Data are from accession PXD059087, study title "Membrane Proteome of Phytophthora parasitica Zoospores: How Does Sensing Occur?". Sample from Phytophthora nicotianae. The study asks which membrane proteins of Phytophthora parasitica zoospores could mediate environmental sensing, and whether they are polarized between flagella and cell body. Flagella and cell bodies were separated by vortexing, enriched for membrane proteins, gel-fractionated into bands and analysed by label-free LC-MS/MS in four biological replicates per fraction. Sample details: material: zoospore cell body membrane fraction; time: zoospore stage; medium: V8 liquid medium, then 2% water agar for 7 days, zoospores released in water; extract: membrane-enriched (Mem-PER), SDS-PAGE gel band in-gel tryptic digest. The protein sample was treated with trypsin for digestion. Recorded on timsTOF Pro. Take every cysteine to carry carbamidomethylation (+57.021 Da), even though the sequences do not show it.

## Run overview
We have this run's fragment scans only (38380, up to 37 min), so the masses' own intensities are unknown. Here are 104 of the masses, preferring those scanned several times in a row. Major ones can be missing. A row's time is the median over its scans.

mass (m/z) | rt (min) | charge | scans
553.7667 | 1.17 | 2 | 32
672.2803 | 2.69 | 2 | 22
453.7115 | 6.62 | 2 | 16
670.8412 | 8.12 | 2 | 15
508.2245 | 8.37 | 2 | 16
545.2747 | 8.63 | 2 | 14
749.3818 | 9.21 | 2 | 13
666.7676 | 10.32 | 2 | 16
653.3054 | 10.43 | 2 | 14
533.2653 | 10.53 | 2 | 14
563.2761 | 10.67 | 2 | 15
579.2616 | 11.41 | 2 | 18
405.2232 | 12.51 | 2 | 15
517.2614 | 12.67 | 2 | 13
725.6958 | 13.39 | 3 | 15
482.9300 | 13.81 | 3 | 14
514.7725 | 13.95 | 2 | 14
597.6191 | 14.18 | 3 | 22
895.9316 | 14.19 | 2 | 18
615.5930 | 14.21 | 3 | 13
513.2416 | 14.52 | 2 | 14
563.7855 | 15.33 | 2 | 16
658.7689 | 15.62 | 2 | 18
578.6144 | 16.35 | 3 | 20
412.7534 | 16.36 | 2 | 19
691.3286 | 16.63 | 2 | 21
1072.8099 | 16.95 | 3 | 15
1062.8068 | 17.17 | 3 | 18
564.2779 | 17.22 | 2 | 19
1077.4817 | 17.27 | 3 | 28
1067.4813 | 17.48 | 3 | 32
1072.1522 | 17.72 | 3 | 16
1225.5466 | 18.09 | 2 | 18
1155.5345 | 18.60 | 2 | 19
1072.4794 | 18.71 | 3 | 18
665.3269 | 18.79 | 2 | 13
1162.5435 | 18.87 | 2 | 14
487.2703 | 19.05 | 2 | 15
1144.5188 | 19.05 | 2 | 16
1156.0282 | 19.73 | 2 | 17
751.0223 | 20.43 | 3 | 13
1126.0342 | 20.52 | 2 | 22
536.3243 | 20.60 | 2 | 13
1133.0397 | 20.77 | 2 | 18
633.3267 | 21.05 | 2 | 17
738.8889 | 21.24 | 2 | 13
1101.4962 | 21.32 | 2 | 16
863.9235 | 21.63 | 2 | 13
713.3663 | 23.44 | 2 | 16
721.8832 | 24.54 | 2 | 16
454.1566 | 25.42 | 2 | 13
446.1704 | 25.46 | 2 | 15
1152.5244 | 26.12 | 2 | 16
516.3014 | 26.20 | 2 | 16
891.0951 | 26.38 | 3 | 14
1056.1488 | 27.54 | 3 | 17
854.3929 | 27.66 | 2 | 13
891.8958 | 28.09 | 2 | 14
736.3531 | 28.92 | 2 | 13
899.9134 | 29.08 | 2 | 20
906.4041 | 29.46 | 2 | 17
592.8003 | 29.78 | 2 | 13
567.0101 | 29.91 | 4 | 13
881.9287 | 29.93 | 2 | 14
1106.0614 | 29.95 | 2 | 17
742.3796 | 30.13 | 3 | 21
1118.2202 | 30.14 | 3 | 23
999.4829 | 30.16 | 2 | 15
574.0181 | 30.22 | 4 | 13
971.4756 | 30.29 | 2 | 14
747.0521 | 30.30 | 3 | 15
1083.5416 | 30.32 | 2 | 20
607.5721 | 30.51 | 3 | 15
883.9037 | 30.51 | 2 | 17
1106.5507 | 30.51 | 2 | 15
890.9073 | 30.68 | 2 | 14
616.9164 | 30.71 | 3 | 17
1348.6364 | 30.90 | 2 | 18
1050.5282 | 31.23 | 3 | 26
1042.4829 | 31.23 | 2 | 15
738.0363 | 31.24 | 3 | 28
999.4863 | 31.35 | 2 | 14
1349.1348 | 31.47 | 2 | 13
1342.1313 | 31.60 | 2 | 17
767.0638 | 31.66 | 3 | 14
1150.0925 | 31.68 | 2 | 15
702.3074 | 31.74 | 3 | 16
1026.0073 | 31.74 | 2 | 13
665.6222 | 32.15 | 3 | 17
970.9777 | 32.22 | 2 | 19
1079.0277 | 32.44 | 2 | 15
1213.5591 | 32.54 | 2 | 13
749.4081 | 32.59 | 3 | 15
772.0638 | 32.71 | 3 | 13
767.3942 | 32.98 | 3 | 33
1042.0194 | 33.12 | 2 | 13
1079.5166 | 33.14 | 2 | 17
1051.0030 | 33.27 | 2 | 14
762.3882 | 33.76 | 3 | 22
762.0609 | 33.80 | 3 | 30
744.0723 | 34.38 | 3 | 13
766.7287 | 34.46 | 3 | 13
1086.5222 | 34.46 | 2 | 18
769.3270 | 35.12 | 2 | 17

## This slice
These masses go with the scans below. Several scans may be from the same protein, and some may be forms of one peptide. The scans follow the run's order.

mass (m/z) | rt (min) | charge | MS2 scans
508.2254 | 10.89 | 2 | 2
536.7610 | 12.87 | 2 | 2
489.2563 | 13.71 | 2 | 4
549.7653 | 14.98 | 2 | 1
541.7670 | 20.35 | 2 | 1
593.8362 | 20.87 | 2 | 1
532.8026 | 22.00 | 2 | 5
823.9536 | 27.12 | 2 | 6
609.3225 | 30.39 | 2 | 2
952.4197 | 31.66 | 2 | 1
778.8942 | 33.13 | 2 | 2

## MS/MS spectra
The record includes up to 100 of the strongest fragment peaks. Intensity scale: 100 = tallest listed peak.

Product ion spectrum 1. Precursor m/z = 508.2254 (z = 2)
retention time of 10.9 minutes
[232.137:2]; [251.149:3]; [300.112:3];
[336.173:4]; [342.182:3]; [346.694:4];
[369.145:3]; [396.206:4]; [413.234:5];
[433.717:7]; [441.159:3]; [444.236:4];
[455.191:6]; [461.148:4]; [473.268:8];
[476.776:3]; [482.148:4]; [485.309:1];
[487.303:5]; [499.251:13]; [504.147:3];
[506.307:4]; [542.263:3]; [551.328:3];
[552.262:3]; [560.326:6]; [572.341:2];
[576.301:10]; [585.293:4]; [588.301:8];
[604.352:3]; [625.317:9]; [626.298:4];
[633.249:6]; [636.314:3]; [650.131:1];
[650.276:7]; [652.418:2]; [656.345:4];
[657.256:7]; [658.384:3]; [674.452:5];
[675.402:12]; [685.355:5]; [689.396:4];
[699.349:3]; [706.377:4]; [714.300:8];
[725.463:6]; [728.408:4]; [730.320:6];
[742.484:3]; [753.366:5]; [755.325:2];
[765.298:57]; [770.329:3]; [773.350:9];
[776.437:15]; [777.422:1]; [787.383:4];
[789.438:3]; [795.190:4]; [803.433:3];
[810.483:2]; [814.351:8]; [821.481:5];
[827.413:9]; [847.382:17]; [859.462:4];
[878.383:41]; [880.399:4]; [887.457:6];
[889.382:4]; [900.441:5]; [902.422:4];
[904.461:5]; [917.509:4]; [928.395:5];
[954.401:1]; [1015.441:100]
Suggested sequence: HLDWCER, high
Protein: Peptidase C1A papain C-terminal domain-containing protein (L914_07510, W2NGT6)
Explained peaks:
m/z 650.276: y4
m/z 765.298: y5
m/z 878.383: y6
m/z 251.149: b2
m/z 552.262: b4
m/z 633.249: y4-NH3
m/z 1015.441: prec

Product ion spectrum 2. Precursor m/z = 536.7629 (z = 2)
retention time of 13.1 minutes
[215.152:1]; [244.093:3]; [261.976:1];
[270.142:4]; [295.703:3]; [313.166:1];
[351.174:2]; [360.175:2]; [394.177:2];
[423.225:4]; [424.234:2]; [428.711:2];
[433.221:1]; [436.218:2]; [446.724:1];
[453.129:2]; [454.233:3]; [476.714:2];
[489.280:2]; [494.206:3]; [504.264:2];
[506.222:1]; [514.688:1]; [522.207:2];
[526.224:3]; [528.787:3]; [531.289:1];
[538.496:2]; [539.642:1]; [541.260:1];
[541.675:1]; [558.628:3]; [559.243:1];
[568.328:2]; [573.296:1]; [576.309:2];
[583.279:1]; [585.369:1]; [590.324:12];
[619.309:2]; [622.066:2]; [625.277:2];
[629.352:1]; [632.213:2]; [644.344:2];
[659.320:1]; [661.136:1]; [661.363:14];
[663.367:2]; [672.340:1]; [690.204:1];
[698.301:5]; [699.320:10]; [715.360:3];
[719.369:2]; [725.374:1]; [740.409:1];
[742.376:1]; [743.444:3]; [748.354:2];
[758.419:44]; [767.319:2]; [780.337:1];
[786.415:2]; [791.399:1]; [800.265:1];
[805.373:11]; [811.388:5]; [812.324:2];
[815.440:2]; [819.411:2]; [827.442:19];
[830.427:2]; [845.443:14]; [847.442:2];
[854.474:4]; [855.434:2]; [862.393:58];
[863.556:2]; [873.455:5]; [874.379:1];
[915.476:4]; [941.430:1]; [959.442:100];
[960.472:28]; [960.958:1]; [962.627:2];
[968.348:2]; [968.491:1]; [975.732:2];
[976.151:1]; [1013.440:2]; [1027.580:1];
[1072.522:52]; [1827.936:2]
Suggested sequence: IPGGELEDSR, very high
Protein: T-complex protein 1 subunit gamma (L917_09483, W2L5S1)
Explained peaks:
m/z 506.222: y4
m/z 619.309: y5
m/z 748.354: y6
m/z 805.373: y7
m/z 862.393: y8
m/z 959.442: y9
m/z 454.233: b5
m/z 811.388: b8
m/z 941.430: y9-H2O
m/z 436.218: b5-H2O
m/z 244.093: GGE internal
m/z 583.279: PGGELE internal

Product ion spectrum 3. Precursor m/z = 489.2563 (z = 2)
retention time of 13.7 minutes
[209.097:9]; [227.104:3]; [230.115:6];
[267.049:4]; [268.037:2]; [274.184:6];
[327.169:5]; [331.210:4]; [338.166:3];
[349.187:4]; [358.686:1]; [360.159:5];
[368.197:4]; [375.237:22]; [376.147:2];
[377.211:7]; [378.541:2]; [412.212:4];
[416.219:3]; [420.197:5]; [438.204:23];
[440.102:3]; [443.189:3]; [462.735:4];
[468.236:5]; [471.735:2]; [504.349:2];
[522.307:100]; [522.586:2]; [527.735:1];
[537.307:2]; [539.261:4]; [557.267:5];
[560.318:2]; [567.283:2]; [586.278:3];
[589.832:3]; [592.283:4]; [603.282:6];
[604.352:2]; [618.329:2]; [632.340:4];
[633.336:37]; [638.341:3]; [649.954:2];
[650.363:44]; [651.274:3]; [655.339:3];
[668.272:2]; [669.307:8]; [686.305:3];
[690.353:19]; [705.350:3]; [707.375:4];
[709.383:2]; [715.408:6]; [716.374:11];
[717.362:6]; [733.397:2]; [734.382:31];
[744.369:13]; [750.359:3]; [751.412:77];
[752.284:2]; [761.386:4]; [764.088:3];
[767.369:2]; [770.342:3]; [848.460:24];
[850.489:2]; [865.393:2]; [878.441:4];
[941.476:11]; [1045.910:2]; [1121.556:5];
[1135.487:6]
Suggested sequence: EPTQFTVR, very high
Protein: C2 domain-containing protein (AM587_10012115, A0A0W8C9H9)
Explained peaks:
m/z 274.184: y2
m/z 375.237: y3
m/z 522.307: y4
m/z 650.363: y5
m/z 751.412: y6
m/z 848.460: y7
m/z 227.104: b2
m/z 603.282: b5
m/z 633.336: y5-NH3
m/z 733.397: y6-H2O
m/z 734.382: y6-NH3
m/z 416.219: y7-NH3^2
m/z 438.204: b4-H2O
m/z 686.305: b6-H2O
m/z 230.115: TQ internal
m/z 327.169: PTQ internal

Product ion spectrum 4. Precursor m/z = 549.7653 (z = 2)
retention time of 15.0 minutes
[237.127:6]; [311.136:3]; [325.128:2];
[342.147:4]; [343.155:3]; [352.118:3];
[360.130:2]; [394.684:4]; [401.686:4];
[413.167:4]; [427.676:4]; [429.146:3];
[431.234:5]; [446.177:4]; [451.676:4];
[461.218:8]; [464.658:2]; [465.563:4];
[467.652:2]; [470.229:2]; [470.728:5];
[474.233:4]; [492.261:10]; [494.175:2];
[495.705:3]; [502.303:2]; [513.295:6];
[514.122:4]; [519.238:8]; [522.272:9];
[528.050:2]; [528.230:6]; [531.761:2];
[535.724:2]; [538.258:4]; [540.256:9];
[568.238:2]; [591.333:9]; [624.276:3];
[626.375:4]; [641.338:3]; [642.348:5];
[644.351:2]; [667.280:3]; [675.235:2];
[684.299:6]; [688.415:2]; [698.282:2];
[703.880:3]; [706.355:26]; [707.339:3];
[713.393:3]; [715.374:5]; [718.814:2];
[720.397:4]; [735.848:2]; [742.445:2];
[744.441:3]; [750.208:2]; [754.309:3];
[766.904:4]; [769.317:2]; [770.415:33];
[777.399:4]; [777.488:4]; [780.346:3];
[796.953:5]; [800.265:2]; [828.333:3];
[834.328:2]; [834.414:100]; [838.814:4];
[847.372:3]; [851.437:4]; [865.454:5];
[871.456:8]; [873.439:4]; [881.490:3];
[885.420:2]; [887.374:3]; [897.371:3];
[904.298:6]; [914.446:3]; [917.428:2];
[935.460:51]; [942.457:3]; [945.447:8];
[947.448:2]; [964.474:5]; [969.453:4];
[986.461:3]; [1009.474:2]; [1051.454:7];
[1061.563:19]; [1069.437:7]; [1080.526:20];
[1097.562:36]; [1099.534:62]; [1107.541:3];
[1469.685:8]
Suggested sequence: YTGADVM(ox)LGR, very high
Protein: Peptidase C1A papain C-terminal domain-containing protein (L914_07510, W2NGT6)
Explained peaks:
m/z 492.261: y4
m/z 591.333: y5
m/z 706.355: y6
m/z 777.399: y7
m/z 834.414: y8
m/z 935.460: y9
m/z 754.309: b7
m/z 713.393: y7-CH4SO
m/z 770.415: y8-CH4SO
m/z 237.127: a2

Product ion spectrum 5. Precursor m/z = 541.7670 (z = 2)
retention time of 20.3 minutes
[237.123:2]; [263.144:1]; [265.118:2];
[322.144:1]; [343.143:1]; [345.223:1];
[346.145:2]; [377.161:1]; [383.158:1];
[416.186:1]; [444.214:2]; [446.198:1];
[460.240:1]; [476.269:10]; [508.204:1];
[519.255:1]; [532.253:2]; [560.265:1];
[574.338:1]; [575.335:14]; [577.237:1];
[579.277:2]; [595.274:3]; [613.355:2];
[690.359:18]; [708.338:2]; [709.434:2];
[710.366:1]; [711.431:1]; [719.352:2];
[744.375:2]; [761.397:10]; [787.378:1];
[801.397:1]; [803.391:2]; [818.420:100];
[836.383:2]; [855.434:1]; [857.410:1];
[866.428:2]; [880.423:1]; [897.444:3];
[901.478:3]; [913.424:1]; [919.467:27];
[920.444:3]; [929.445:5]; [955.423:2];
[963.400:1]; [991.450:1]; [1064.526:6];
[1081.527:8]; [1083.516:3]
Relative to scan 4, the neutral mass is about 16.00 Da lighter. Moved by the same mass: that scan's y4 to 476.269, y5 to 575.335, y6 to 690.359, y7 to 761.397, y8 to 818.420.
Suggested sequence: YTGADVMLGR, very high
Protein: Peptidase C1A papain C-terminal domain-containing protein (L914_07510, W2NGT6)
Explained peaks:
m/z 345.223: y3
m/z 476.269: y4
m/z 575.335: y5
m/z 690.359: y6
m/z 761.397: y7
m/z 818.420: y8
m/z 919.467: y9
m/z 460.240: y9^2
m/z 265.118: b2
m/z 322.144: b3
m/z 508.204: b5
m/z 744.375: y7-NH3
m/z 801.397: y8-NH3
m/z 237.123: a2
m/z 346.145: DVM internal

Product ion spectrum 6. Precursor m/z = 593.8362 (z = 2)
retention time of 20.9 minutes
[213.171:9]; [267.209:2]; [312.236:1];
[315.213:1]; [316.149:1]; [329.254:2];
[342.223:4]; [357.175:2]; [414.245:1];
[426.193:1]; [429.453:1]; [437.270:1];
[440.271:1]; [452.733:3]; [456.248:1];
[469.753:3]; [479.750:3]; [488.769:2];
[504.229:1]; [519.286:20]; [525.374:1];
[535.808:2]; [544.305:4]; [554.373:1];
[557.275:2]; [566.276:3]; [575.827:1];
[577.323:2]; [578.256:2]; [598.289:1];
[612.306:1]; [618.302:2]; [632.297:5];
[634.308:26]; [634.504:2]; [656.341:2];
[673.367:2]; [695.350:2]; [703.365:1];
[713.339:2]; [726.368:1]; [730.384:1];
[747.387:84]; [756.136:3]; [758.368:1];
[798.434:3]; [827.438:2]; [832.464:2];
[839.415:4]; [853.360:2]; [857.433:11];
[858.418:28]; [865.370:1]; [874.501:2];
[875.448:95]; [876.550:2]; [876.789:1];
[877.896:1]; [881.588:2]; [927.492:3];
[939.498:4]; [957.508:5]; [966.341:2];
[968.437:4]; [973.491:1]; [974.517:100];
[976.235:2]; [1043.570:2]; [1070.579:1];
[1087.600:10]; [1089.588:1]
Suggested sequence: VLVQLDSSTPK, very high
Protein: C2 domain-containing protein (AM587_10012115, A0A0W8C9H9)
Explained peaks:
m/z 634.308: y6
m/z 747.387: y7
m/z 875.448: y8
m/z 974.517: y9
m/z 1087.600: y10
m/z 544.305: y10^2
m/z 857.433: y8-H2O
m/z 858.418: y8-NH3
m/z 1070.579: y10-NH3
m/z 316.149: LDS internal
m/z 357.175: QLD internal
m/z 456.248: VQLD internal

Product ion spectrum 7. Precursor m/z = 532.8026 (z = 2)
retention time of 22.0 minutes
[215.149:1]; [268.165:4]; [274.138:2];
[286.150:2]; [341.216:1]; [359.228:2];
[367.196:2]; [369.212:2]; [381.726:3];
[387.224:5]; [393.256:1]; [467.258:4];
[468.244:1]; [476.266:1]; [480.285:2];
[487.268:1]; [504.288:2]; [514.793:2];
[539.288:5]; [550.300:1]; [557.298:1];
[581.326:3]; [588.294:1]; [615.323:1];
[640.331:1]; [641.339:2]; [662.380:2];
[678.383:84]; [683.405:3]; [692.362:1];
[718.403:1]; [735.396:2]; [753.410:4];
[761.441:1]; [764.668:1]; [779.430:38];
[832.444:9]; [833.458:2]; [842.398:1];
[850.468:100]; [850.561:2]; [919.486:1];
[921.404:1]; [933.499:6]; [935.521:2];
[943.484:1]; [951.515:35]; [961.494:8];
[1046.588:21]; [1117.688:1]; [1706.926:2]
Suggested sequence: LTATPTSVFK, very high
Protein: Tenascin-N (AM587_10006503, A0A0W8DZG7)
Explained peaks:
m/z 480.285: y4
m/z 581.326: y5
m/z 678.383: y6
m/z 779.430: y7
m/z 850.468: y8
m/z 951.515: y9
m/z 476.266: y9^2
m/z 387.224: b4
m/z 933.499: y9-H2O
m/z 467.258: y9-H2O^2
m/z 268.165: b3-H2O
m/z 369.212: b4-H2O
m/z 753.410: b8-H2O
m/z 359.228: a4
m/z 274.138: TAT internal

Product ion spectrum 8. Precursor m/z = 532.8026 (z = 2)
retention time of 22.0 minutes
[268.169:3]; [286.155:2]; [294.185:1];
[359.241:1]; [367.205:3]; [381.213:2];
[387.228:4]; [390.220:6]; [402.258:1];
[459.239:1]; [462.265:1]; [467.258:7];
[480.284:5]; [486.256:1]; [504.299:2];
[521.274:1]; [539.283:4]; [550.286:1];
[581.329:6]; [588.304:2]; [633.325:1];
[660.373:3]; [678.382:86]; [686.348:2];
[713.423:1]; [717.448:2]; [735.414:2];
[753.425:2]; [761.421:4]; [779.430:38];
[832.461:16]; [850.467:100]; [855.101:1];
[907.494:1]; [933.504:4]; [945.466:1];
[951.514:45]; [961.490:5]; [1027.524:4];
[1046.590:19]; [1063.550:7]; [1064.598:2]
The same precursor as scan 7 and at about the same time. Recurring here: that scan's b4, y4, y5, y6, y7, y8 and y9.
Suggested sequence: LTATPTSVFK, very high
Protein: Tenascin-N (AM587_10006503, A0A0W8DZG7)
Explained peaks:
m/z 294.185: y2
m/z 480.284: y4
m/z 581.329: y5
m/z 678.382: y6
m/z 779.430: y7
m/z 390.220: y7^2
m/z 850.467: y8
m/z 951.514: y9
m/z 387.228: b4
m/z 660.373: y6-H2O
m/z 761.421: y7-H2O
m/z 381.213: y7-H2O^2
m/z 832.461: y8-H2O
m/z 933.504: y9-H2O
m/z 467.258: y9-H2O^2
m/z 268.169: b3-H2O
m/z 1064.598: prec

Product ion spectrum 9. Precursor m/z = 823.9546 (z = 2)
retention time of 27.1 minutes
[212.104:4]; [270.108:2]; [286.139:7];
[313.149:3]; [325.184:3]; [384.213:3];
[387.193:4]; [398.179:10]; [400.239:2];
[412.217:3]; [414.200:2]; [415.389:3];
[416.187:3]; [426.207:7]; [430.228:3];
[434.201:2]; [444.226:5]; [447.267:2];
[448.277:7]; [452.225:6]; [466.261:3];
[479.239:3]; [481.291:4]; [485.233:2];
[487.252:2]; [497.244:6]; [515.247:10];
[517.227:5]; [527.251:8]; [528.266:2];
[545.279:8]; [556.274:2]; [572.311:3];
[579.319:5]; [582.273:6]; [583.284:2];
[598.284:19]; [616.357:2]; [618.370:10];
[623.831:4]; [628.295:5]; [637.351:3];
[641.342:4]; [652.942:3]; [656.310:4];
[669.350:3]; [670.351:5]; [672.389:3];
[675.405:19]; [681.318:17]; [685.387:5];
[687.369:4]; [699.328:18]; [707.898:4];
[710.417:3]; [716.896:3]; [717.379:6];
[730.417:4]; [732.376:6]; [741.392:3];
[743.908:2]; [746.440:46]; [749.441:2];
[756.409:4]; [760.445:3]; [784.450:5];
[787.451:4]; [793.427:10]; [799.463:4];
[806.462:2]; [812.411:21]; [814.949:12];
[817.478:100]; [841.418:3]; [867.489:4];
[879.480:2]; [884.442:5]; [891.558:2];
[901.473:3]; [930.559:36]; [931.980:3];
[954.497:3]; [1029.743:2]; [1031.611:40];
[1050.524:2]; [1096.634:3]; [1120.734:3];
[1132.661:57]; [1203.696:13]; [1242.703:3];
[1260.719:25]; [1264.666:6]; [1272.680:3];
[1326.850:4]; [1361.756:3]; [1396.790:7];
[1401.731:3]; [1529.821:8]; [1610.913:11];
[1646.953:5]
Suggested sequence: VDATGATTIAAGGLTVTK, very high
Protein: Tenascin-N (AM587_10006503, A0A0W8DZG7)
Explained peaks:
m/z 448.277: y4
m/z 675.405: y7
m/z 746.440: y8
m/z 817.478: y9
m/z 930.559: y10
m/z 1031.611: y11
m/z 1132.661: y12
m/z 1203.696: y13
m/z 1260.719: y14
m/z 1361.756: y15
m/z 716.896: y16^2
m/z 286.139: b3
m/z 387.193: b4
m/z 515.247: b6
m/z 901.473: b10
m/z 799.463: y9-H2O
m/z 400.239: y9-H2O^2
m/z 1242.703: y14-H2O
m/z 672.389: y15-H2O^2
m/z 707.898: y16-H2O^2
m/z 1529.821: y17-H2O
m/z 598.284: b7-H2O
m/z 699.328: b8-H2O
m/z 812.411: b9-H2O
m/z 954.497: b11-H2O
m/z 487.252: a6
m/z 814.949: prec-H2O^2

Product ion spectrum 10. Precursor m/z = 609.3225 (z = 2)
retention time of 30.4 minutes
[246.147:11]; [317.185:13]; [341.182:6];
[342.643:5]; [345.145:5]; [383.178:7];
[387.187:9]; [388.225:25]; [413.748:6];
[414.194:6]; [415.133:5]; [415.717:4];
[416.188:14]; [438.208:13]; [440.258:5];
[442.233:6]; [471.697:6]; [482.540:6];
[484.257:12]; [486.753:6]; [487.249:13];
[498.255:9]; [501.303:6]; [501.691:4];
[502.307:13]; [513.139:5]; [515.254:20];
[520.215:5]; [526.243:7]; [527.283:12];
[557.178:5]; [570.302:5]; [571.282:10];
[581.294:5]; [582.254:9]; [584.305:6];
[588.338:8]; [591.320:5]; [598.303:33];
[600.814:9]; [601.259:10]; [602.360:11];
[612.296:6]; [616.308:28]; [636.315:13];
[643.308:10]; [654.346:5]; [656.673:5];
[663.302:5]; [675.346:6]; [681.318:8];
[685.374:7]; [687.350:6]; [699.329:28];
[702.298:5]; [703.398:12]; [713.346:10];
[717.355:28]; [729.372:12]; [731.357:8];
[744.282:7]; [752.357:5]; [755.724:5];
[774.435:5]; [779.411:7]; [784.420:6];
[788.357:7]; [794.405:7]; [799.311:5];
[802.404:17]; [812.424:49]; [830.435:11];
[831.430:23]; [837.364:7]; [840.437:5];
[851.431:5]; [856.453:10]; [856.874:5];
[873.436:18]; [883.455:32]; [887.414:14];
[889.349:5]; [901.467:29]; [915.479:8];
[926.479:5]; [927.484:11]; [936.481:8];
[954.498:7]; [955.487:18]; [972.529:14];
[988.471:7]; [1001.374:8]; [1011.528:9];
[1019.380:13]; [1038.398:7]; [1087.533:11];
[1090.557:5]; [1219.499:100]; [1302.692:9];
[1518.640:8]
Relative to scan 9, this peptide measures about 429.26 Da lighter. Shared peaks include that scan's b4, b6 and b10. Moved by the same mass: that scan's y7 to 246.147 (y3 here), y8 to 317.185 (y4 here), y10 to 501.303 (y6 here), y11 to 602.360 (y7 here), y12 to 703.398 (y8 here).
Suggested sequence: VDATGATTIAAGGL, very high
Protein: Tenascin-N (AM587_10006503, A0A0W8DZG7)
Explained peaks:
m/z 246.147: y3
m/z 317.185: y4
m/z 388.225: y5
m/z 501.303: y6
m/z 602.360: y7
m/z 703.398: y8
m/z 774.435: y9
m/z 387.187: b4
m/z 515.254: b6
m/z 616.308: b7
m/z 717.355: b8
m/z 830.435: b9
m/z 901.467: b10
m/z 699.329: b8-H2O
m/z 812.424: b9-H2O
m/z 883.455: b10-H2O
m/z 954.498: b11-H2O
m/z 1011.528: b12-H2O
m/z 600.814: prec-NH3^2
m/z 345.145: DATG internal

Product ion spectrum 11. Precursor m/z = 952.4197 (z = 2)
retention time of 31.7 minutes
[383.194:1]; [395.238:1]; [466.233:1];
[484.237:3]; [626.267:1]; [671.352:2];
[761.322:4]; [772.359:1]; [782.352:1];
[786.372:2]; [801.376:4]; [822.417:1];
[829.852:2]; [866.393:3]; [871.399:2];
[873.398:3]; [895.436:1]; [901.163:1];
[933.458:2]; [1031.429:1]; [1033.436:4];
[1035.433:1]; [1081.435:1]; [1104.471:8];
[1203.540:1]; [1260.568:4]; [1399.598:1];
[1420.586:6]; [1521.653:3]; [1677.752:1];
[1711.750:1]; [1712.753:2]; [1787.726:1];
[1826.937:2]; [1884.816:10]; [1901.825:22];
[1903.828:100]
Suggested sequence: DGPITCGVACSDEFTFK, very high
Protein: Peptidase C1A papain C-terminal domain-containing protein (L914_07510, W2NGT6)
Explained peaks:
m/z 671.352: y5
m/z 786.372: y6
m/z 873.398: y7
m/z 1033.436: y8
m/z 1104.471: y9
m/z 1203.540: y10
m/z 1260.568: y11
m/z 1420.586: y12
m/z 1521.653: y13
m/z 761.322: y13^2
m/z 866.393: y15^2
m/z 383.194: b4
m/z 484.237: b5
m/z 871.399: b9
m/z 1031.429: b10
m/z 466.233: b5-H2O
m/z 626.267: b6-H2O
m/z 782.352: b8-H2O
m/z 1903.828: prec

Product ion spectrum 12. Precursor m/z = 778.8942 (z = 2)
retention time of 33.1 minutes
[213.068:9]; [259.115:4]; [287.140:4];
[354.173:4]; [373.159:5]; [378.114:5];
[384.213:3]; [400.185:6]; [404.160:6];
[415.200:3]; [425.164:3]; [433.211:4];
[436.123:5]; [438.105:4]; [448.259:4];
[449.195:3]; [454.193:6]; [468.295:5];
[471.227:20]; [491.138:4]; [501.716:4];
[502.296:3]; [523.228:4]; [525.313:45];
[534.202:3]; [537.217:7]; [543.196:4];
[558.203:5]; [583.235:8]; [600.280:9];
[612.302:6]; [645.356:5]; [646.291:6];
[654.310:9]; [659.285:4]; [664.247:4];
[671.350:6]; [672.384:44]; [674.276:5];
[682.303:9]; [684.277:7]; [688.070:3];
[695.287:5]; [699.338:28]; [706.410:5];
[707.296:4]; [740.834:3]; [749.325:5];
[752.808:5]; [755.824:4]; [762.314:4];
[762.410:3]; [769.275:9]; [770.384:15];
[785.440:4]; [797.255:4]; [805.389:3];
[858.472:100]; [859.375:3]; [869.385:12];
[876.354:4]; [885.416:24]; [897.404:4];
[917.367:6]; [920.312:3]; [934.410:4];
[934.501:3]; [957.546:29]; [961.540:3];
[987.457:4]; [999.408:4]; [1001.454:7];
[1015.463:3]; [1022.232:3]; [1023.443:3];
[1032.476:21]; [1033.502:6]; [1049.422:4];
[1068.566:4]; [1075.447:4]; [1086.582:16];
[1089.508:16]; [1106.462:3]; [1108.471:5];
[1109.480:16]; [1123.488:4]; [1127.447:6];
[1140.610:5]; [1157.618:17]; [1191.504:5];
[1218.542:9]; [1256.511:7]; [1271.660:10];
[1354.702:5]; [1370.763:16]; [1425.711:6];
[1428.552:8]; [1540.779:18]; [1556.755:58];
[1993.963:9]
Suggested sequence: GEVNAEVWFGPPVR, very high
Protein: C2 domain-containing protein (AM587_10012115, A0A0W8C9H9)
Explained peaks:
m/z 468.295: y4
m/z 525.313: y5
m/z 672.384: y6
m/z 858.472: y7
m/z 957.546: y8
m/z 1086.582: y9
m/z 1157.618: y10
m/z 1271.660: y11
m/z 400.185: b4
m/z 471.227: b5
m/z 699.338: b7
m/z 885.416: b8
m/z 1032.476: b9
m/z 1089.508: b10
m/z 1068.566: y9-H2O
m/z 1140.610: y10-NH3
m/z 454.193: b5-NH3
m/z 583.235: b6-NH3
m/z 682.303: b7-NH3
m/z 1015.463: b9-NH3
m/z 770.384: prec-NH3^2
m/z 415.200: EVW internal

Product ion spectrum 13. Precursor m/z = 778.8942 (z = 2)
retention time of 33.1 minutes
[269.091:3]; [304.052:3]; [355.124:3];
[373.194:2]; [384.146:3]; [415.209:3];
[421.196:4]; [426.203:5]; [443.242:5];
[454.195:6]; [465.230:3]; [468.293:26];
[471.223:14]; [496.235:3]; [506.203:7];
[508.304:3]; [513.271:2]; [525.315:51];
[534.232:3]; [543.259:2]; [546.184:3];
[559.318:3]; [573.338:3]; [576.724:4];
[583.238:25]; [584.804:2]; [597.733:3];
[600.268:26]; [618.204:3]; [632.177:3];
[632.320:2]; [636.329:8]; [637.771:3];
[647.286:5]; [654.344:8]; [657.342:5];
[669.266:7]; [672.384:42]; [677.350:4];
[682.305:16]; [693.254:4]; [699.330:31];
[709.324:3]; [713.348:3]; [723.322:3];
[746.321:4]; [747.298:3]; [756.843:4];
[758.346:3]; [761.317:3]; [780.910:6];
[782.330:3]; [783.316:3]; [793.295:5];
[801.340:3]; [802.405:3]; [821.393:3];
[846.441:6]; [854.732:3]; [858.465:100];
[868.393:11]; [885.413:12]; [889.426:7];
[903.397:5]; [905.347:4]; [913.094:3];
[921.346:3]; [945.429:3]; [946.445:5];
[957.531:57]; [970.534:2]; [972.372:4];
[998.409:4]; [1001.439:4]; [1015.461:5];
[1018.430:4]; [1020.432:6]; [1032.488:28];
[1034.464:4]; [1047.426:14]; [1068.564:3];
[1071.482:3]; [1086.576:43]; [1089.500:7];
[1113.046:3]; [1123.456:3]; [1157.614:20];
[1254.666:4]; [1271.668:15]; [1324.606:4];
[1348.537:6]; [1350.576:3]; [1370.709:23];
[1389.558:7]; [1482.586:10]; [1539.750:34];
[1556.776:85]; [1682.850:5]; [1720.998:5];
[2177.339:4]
Same precursor as scan 12 and at about the same time. Recurring here: scan 12's y4, y5, y6, y7, y8, y9, y10 and y11.
Suggested sequence: GEVNAEVWFGPPVR, very high
Protein: C2 domain-containing protein (AM587_10012115, A0A0W8C9H9)
Explained peaks:
m/z 468.293: y4
m/z 525.315: y5
m/z 672.384: y6
m/z 858.465: y7
m/z 957.531: y8
m/z 1086.576: y9
m/z 1157.614: y10
m/z 1271.668: y11
m/z 636.329: y11^2
m/z 1370.709: y12
m/z 471.223: b5
m/z 600.268: b6
m/z 699.330: b7
m/z 885.413: b8
m/z 1032.488: b9
m/z 1089.500: b10
m/z 1068.564: y9-H2O
m/z 677.350: y12-NH3^2
m/z 454.195: b5-NH3
m/z 583.238: b6-NH3
m/z 682.305: b7-NH3
m/z 868.393: b8-NH3
m/z 1015.461: b9-NH3
m/z 1071.482: b10-H2O

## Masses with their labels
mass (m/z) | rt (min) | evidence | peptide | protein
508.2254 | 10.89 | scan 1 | HLDWCER | Peptidase C1A papain C-terminal domain-containing protein (W2NGT6)
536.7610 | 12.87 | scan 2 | IPGGELEDSR | T-complex protein 1 subunit gamma (W2L5S1)
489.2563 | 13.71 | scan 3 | EPTQFTVR | C2 domain-containing protein (A0A0W8C9H9)
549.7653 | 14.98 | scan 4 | YTGADVM(ox)LGR | Peptidase C1A papain C-terminal domain-containing protein (W2NGT6)
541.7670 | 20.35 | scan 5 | YTGADVMLGR | Peptidase C1A papain C-terminal domain-containing protein (W2NGT6)
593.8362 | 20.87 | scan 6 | VLVQLDSSTPK | C2 domain-containing protein (A0A0W8C9H9)
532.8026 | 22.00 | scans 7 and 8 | LTATPTSVFK | Tenascin-N (A0A0W8DZG7)
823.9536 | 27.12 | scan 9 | VDATGATTIAAGGLTVTK | Tenascin-N (A0A0W8DZG7)
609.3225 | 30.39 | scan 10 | VDATGATTIAAGGL | Tenascin-N (A0A0W8DZG7)
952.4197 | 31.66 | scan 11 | DGPITCGVACSDEFTFK | Peptidase C1A papain C-terminal domain-containing protein (W2NGT6)
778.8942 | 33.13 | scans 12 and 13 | GEVNAEVWFGPPVR | C2 domain-containing protein (A0A0W8C9H9)

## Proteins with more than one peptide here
- Scans 1, 4, 5 and 11: 3 peptides of Peptidase C1A papain C-terminal domain-containing protein (L914_07510, W2NGT6). These scans cover residues 70-76, 116-125 and 232-248 of its 425 residues.
- Scans 3, 6, 12 and 13: 3 peptides of C2 domain-containing protein (AM587_10012115, A0A0W8C9H9). These scans cover residues 114-124, 194-201 and 213-226 of its 383 residues.
- Scans 7, 8, 9 and 10: 3 peptides of Tenascin-N (AM587_10006503, A0A0W8DZG7). These scans cover residues 1111-1128 and 1309-1318 of its 1497 residues.